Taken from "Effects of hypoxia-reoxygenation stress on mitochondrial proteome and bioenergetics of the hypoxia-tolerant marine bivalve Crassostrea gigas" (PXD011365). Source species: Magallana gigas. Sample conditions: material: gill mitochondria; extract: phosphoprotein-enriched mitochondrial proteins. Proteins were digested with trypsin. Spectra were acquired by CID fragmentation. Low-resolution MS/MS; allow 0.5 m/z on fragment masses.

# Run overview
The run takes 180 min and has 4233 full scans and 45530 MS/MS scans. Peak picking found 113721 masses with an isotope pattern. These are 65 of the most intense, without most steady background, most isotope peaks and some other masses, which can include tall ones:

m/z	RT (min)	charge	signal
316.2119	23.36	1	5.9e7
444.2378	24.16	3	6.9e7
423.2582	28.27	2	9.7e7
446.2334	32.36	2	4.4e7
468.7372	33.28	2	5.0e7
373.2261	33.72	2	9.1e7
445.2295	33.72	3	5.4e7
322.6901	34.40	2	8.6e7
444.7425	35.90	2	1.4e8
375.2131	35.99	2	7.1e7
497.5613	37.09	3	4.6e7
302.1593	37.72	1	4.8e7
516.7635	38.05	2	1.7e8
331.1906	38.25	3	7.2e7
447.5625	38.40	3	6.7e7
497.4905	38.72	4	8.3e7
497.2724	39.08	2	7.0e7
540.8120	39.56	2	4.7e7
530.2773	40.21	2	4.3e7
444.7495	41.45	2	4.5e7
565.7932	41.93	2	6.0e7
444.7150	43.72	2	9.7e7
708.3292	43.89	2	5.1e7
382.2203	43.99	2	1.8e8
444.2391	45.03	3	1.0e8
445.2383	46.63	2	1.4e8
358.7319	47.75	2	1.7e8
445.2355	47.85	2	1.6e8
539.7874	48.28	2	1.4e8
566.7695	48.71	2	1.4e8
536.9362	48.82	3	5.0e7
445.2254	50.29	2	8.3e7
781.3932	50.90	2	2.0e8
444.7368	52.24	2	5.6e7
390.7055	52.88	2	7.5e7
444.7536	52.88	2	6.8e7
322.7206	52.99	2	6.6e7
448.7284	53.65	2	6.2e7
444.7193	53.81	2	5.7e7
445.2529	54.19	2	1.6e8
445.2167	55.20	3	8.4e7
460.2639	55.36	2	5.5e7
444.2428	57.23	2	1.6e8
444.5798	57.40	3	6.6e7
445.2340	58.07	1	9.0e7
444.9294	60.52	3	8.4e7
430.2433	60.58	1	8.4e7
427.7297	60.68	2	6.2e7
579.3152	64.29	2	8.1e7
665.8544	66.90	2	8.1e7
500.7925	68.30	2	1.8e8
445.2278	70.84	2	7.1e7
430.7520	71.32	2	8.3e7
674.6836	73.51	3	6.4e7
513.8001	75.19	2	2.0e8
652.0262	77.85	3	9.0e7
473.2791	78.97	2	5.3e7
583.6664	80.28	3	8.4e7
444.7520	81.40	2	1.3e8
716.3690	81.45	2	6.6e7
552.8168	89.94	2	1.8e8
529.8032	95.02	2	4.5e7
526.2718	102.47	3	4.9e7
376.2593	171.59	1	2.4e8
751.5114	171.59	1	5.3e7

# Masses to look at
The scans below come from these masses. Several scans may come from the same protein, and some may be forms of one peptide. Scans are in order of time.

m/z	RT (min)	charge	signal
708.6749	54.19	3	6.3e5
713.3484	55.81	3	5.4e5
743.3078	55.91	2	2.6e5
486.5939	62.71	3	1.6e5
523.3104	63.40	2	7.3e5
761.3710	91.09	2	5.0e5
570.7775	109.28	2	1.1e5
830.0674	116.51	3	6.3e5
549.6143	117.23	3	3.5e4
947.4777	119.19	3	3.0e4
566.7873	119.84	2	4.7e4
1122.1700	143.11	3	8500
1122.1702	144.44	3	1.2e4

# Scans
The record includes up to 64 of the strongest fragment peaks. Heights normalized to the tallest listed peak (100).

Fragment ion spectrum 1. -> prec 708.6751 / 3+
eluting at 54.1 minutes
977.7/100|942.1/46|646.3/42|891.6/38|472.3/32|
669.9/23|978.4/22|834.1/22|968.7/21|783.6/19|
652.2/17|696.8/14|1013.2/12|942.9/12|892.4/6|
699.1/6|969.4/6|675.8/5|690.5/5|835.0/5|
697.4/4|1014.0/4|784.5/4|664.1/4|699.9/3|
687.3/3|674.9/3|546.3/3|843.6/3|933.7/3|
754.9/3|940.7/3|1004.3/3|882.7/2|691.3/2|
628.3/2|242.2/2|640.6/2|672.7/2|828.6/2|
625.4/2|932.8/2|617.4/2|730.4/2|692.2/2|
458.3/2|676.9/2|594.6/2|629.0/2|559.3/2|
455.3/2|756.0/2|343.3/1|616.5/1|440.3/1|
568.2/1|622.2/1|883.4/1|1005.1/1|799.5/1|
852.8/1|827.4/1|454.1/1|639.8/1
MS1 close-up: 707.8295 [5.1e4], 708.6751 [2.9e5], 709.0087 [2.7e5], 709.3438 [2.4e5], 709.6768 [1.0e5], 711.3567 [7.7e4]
Annotated peaks:
546.3	y5
674.9	y13^2+
754.9	y14^2+
783.6	y15^2+
834.1	y16^2+
891.6	y17^2+
942.1	y18^2+
977.7	y19^2+
652.2	y19^3+
1013.2	y20^2+
675.8	y20^3+
968.7	y19-H2O^2+
669.9	y20-H2O^3+
Top hit: VAATDTGC[Carbamidomethyl]VDVESGSESALKK
P(correct): 99%

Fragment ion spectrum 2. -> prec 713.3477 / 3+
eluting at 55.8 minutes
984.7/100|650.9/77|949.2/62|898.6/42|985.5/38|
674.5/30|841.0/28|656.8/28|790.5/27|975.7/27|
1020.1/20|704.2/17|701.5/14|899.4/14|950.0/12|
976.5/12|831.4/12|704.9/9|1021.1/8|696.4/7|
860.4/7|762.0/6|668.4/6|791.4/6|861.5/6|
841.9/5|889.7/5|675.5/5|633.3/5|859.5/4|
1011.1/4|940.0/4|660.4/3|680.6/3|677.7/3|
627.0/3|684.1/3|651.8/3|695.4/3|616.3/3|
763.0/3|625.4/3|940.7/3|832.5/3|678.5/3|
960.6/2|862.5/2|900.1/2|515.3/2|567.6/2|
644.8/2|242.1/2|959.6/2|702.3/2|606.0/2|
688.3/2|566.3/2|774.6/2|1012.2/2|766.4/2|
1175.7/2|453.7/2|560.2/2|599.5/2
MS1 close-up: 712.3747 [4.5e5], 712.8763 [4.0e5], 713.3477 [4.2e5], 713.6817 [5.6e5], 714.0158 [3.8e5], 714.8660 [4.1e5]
Compared with scan 1, this peptide measures about 14.02 Da heavier. Shifted by that mass, divided by the ion's charge: scan 1's y14^2+ to 762.0, y15^2+ to 790.5, y16^2+ to 841.0, y17^2+ to 898.6, y18^2+ to 949.2.
Annotated peaks:
625.4	y12^2+
762.0	y14^2+
790.5	y15^2+
841.0	y16^2+
898.6	y17^2+
949.2	y18^2+
984.7	y19^2+
656.8	y19^3+
1020.1	y20^2+
242.1	b3
616.3	b7
660.4	b13^2+
975.7	y19-H2O^2+
831.4	b17-H2O^2+
674.5	y20-H2O^3+ or y13^2+
Top hit: VAATDTGC[Propionamide]VDVESGSESALKK
P(correct): 60%

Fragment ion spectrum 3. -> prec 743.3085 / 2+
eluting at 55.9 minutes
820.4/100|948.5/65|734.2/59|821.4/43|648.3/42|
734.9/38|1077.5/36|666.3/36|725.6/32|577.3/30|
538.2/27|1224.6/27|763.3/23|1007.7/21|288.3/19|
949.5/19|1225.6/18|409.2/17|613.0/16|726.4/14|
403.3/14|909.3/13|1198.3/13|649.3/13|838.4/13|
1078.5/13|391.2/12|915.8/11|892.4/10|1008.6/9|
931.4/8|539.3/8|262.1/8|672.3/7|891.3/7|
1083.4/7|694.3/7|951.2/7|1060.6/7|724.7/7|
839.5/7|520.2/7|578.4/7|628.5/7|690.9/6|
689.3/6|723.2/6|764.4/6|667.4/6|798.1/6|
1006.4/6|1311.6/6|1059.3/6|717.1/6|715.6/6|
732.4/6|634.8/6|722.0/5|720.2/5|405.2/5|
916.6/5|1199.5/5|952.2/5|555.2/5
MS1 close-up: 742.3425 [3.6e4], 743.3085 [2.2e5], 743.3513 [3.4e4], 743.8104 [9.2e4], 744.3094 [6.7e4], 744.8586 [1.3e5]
Annotated peaks: no ion series assigned
Top hit: not identified

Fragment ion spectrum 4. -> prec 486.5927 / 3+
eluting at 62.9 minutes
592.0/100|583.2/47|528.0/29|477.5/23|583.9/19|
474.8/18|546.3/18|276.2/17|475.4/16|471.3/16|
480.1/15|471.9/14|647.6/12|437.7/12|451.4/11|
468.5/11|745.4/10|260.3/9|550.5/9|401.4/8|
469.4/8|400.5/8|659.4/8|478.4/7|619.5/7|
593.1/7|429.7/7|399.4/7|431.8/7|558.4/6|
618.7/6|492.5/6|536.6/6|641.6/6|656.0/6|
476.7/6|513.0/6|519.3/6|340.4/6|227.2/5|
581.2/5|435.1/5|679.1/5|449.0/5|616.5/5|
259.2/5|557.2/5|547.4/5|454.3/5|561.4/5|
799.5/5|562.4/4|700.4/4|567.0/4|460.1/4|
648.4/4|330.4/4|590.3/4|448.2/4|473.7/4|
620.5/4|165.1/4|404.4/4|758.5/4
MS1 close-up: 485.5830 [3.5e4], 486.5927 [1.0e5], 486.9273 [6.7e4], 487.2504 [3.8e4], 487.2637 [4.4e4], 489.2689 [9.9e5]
Annotated peaks:
546.3	y4
659.4	y5
758.5	y6
528.0	y9^2+
592.0	y10^2+
656.0	y11^2+
437.7	y11^3+
276.2	b2
475.4	b4
700.4	b6
799.5	b7
547.4	y4 isotope
Top hit: FQQAPQVLFSHR
P(correct): 99%

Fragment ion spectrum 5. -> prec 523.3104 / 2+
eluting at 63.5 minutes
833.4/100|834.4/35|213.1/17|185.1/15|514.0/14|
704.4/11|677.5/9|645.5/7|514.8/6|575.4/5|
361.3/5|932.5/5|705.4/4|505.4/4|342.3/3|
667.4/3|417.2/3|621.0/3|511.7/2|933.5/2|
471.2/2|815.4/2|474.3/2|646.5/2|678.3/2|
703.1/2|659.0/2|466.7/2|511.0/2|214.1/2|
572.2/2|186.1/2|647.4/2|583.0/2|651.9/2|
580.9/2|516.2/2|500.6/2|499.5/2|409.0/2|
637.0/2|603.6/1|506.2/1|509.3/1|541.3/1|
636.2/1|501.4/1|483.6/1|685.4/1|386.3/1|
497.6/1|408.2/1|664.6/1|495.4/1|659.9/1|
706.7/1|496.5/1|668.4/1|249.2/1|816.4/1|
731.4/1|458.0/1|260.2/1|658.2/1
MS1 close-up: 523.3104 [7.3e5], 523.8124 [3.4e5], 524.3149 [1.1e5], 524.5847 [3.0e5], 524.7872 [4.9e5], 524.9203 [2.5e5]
Annotated peaks:
361.3	y3
474.3	y4
575.4	y5
704.4	y6
833.4	y7
417.2	y7^2+
932.5	y8
466.7	y8^2+
213.1	b2
342.3	b3
471.2	b4
815.4	y7-H2O
667.4	b6-H2O
185.1	a2
514.0	precursor-H2O^2+
668.4	b6-H2O isotope
705.4	y6 isotope
834.4	y7 isotope
933.5	y8 isotope
Top hit: IVEETLTLK
P(correct): 99%

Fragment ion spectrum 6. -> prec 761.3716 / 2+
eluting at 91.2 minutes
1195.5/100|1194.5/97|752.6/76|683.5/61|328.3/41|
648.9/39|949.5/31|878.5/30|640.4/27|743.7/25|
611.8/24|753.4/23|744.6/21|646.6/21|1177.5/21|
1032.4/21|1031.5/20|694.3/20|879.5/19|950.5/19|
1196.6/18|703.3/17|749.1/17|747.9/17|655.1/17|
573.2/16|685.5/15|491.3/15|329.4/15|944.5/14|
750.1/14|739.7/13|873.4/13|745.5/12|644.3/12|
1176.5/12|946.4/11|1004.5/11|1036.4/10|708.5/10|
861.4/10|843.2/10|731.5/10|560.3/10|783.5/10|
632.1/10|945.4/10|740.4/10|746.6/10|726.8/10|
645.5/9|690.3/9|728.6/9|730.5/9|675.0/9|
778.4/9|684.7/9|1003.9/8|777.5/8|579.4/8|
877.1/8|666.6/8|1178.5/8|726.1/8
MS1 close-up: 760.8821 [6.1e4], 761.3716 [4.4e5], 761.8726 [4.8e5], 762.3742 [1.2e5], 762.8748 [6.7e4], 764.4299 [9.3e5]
Annotated peaks:
328.3	y3
491.3	y4
777.5	y7
878.5	y8
949.5	y9
573.2	b5
644.3	b6
873.4	b8
944.5	b9
1031.5	b10
1194.5	b11
560.3	y5-H2O
1176.5	b11-H2O
1177.5	b11-NH3
752.6	precursor-H2O^2+
879.5	y8 isotope
945.4	b9 isotope
950.5	y9 isotope
1178.5	b11-NH3 isotope
Top hit: NQC[Carbamidomethyl]GIATQASYPLV
P(correct): 99%

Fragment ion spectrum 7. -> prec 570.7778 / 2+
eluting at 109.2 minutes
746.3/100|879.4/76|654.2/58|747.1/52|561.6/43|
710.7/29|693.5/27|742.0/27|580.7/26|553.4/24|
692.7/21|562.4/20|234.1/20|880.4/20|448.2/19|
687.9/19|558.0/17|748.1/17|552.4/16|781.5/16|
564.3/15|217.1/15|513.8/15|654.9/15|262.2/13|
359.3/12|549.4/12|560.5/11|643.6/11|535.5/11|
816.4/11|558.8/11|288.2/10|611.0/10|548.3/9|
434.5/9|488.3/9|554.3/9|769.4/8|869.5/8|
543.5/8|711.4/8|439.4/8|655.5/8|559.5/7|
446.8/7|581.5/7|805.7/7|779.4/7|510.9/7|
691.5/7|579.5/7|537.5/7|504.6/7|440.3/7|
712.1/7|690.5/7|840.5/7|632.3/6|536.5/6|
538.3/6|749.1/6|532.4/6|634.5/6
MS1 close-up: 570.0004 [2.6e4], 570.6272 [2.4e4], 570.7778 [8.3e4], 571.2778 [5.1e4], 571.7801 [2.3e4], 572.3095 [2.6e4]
Annotated peaks:
564.3	y5
693.5	y6
879.4	y7
513.8	y8^2+
262.2	b2
448.2	b3
781.5	b6
234.1	a2
561.6	precursor-H2O^2+
Top hit: NFWEGFVNK
P(correct): 95%

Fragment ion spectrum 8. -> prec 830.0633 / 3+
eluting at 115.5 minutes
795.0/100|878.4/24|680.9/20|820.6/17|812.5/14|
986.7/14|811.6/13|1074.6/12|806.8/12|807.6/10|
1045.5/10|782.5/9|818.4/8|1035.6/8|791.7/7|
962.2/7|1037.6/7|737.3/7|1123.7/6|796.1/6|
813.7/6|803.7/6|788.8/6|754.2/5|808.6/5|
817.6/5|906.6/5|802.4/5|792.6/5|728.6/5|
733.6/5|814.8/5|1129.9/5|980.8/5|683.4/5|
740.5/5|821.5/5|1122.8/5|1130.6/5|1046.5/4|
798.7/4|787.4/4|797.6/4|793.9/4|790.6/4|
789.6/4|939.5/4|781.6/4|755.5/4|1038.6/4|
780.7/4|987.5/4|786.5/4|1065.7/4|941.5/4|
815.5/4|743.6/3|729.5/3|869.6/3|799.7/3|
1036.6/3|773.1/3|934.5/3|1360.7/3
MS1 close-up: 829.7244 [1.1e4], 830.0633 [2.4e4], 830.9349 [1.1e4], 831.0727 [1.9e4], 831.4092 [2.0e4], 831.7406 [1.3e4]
Annotated peaks: no ion series assigned
Top hit: unknown

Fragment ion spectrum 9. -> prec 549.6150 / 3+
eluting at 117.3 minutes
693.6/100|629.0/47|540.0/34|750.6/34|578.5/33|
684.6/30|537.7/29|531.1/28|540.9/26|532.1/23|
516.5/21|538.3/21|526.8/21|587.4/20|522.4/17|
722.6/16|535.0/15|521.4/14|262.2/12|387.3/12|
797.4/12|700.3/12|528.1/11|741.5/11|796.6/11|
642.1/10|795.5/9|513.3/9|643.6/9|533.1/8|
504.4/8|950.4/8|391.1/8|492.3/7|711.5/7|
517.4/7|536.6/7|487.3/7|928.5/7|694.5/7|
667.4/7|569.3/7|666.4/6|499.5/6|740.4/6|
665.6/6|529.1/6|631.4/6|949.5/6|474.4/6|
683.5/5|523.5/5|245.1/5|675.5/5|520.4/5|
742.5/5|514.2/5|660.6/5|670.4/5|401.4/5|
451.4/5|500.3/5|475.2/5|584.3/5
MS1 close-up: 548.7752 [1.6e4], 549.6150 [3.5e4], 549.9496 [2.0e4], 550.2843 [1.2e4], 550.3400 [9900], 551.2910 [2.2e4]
Annotated peaks:
401.4	y3
516.5	y4
587.4	y5
700.3	y6
521.4	y9^2+
578.5	y11^2+
629.0	y12^2+
693.6	y13^2+
750.6	y14^2+
262.2	b2
391.1	b3
492.3	b4
683.5	y6-NH3
684.6	y13-H2O^2+
741.5	y14-H2O^2+
245.1	b2-NH3
531.1	b10^2+ or b5-H2O
517.4	y4 isotope
Top hit: FNETGGHGFLADLLR
P(correct): 98%

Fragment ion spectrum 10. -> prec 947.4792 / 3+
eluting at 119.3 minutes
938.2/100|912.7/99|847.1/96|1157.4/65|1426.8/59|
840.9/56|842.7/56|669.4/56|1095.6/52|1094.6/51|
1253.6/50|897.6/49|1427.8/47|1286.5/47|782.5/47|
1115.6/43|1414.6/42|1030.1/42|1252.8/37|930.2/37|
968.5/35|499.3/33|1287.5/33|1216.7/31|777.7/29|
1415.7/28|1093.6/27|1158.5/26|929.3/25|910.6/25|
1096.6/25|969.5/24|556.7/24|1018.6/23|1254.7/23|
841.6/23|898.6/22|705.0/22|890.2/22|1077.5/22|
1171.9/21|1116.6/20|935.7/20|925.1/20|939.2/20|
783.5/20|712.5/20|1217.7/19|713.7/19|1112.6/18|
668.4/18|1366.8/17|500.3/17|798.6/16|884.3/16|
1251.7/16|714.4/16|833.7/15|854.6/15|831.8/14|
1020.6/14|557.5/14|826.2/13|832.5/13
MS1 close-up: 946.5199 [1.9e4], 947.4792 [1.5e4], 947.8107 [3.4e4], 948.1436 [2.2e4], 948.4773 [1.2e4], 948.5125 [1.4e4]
Annotated peaks:
499.3	y5
669.4	y7
782.5	y8
897.6	y9
968.5	y10
1115.6	y11
1216.7	y12
1426.8	y14
842.7	y16^2+
847.1	y23^3+
1286.5	b10
1414.6	b11
1030.1	b17^2+
705.0	y14-H2O^2+
854.6	b14-H2O^2+
1077.5	b18-H2O^2+
1157.4	b9 or y21^2+
783.5	y8 isotope
898.6	y9 isotope
969.5	y10 isotope
1116.6	y11 isotope
1217.7	y12 isotope
1287.5	b10 isotope
1415.7	b11 isotope
1427.8	y14 isotope
Top hit: [Acetyl]-MEPQQETRDEKPLTFADIGIPTGPK
P(correct): 90%

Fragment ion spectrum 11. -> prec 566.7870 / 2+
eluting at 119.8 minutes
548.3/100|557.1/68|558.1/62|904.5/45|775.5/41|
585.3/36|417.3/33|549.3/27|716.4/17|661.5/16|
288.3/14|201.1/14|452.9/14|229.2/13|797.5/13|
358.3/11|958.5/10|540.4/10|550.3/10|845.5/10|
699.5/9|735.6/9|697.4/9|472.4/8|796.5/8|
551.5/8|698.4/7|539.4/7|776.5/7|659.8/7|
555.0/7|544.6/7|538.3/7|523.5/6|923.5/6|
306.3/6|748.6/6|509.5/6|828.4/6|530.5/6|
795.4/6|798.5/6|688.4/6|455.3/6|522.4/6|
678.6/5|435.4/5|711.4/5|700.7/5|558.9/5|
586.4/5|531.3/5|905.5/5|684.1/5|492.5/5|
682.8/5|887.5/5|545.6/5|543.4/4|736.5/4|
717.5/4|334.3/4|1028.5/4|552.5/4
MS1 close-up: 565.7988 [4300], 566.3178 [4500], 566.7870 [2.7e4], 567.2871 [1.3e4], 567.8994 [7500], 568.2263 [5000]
Annotated peaks:
288.3	y2
417.3	y3
548.3	y4
661.5	y5
775.5	y6
904.5	y7
452.9	y7^2+
229.2	b2
358.3	b3
472.4	b4
585.3	b5
716.4	b6
845.5	b7
958.5	b8
887.5	y7-NH3
455.3	b4-NH3
699.5	b6-NH3
828.4	b7-NH3
201.1	a2
688.4	a6
549.3	y4 isotope
586.4	b5 isotope
717.5	b6 isotope
776.5	y6 isotope
905.5	y7 isotope
Top hit: DLENLMELR
P(correct): 99%

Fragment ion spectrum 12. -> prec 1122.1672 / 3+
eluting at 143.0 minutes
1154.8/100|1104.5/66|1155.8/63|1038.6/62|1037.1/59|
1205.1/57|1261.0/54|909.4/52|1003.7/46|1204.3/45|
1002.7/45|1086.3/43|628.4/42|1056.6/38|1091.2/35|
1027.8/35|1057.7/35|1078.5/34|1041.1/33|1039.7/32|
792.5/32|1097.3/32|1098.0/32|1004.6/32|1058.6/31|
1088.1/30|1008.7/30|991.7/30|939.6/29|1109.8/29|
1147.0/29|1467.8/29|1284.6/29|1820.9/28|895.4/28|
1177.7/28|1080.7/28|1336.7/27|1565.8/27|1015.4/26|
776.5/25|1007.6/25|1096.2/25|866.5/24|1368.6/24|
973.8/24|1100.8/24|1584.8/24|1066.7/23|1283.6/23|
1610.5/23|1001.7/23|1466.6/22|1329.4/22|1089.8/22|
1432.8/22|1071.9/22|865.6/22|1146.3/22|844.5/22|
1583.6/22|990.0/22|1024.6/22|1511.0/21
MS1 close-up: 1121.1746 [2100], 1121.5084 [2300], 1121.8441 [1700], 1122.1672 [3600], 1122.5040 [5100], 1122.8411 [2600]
Annotated peaks:
895.4	y8
1284.6	y12
1584.8	y15
866.5	y16^2+
973.8	y18^2+
1097.3	y20^2+
1154.8	y21^2+
1204.3	y22^2+
1261.0	y23^2+
1368.6	y25^2+
844.5	b8
1056.6	b10
1041.1	b19^2+
1467.8	y27-H2O^2+
939.6	b9-H2O
1038.6	b10-H2O
1039.7	b10-H2O isotope
Top hit: LVSLSESQLVDC[Carbamidomethyl]SQSFGNEGC[Carbamidomethyl]N[Deamidated]GGLMDNAFK
P(correct): 30%
Runners-up: LVSLSESQLVDC[Carbamidomethyl]SQ[Deamidated]SFGNEGC[Carbamidomethyl]NGGLMDNAFK (prob. 25%); LVSLSESQLVDC[Carbamidomethyl]SQSFGNEGC[Carbamidomethyl]NGGLMDNAFK selected as M+1 (prob. 15%); LVSLSESQLVDC[Carbamidomethyl]SQSFGN[Deamidated]EGC[Carbamidomethyl]NGGLMDNAFK (prob. 5%)

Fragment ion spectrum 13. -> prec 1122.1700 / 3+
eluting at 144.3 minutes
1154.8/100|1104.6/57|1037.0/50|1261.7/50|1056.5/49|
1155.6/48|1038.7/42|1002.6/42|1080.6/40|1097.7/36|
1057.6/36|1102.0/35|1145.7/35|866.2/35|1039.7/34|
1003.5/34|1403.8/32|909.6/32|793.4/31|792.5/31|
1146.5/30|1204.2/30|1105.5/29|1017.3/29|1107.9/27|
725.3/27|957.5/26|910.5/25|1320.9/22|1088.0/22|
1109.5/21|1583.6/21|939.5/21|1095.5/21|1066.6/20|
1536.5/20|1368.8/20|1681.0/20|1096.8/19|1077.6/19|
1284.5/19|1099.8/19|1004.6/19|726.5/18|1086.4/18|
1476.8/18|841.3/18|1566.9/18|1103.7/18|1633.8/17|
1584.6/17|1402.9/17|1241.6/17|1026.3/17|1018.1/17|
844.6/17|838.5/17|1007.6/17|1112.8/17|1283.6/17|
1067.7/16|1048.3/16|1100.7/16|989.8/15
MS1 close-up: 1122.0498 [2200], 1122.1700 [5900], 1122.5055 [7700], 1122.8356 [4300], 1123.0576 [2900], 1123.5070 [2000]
Annotated peaks:
725.3	y6
838.5	y7
1066.6	y10
1283.6	y12
1583.6	y15
792.5	y15^2+
866.2	y16^2+
909.6	y17^2+
1017.3	y19^2+
1154.8	y21^2+
1204.2	y22^2+
844.6	b8
957.5	b9
1056.5	b10
1633.8	b15
939.5	b9-H2O
1057.6	b10 isotope
1067.7	y10 isotope
1584.6	y15 isotope
Top hit: LVSLSESQLVDC[Carbamidomethyl]SQSFGNEGC[Carbamidomethyl]NGGLMDNAFK selected as M+1
P(correct): 45%
Runners-up: LVSLSESQLVDC[Carbamidomethyl]SQSFGNEGC[Carbamidomethyl]N[Deamidated]GGLMDNAFK (prob. 30%); LVSLSESQLVDC[Carbamidomethyl]SQSFGN[Deamidated]EGC[Carbamidomethyl]NGGLMDNAFK (prob. 5%)

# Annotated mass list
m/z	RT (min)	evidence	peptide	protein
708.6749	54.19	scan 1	VAATDTGC[Carbamidomethyl]VDVESGSESALKK	Cathepsin L (A0A8W8J5G8)
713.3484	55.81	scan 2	VAATDTGC[Propionamide]VDVESGSESALKK (uncertain)	Cathepsin L (A0A8W8J5G8), if the peptide is right
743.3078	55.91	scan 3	not assigned	-
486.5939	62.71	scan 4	FQQAPQVLFSHR	Arp2/3 complex 34 kDa subunit (A0A8W8M9C6)
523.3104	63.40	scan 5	IVEETLTLK	Arp2/3 complex 34 kDa subunit (A0A8W8M9C6)
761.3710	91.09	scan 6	NQC[Carbamidomethyl]GIATQASYPLV	Cathepsin L (A0A8W8J5G8)
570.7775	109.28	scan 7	NFWEGFVNK	chitin synthase (A0A8W8N3M5)
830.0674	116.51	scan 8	not assigned	-
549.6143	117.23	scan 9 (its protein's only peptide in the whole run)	FNETGGHGFLADLLR	Adenosine 3'-phospho 5'-phosphosulfate transporter 1 (A0A8W8I0Z9) (rests on one peptide)
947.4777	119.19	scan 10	[Acetyl]-MEPQQETRDEKPLTFADIGIPTGPK	DUF7789 domain-containing protein (A0A8W8K269)
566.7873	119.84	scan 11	DLENLMELR	a variant or close relative of chitin synthase (A0A8W8N3M5)
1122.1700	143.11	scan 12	LVSLSESQLVDC[Carbamidomethyl]SQSFGNEGC[Carbamidomethyl]N[Deamidated]GGLMDNAFK (only a guess)	Cathepsin L (A0A8W8J5G8), if the peptide is right
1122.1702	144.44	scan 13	LVSLSESQLVDC[Carbamidomethyl]SQSFGNEGC[Carbamidomethyl]NGGLMDNAFK selected as M+1 (modification uncertain)	Cathepsin L (A0A8W8J5G8)

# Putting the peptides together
- Scans 1, 6 and 13: 3 peptides of Cathepsin L (A0A8W8J5G8, Magallana gigas). These scans cover residues 187-217, 247-267 and 347-360 of its 360 residues. Scans 2 and 12 may belong here too.
- Scans 4 and 5: 2 peptides of Arp2/3 complex 34 kDa subunit (A0A8W8M9C6, Magallana gigas). These scans cover residues 10-18 and 192-203 of its 300 residues.
- Scans 7 and 11: 2 peptides of chitin synthase (A0A8W8N3M5, Magallana gigas) or of its close relatives.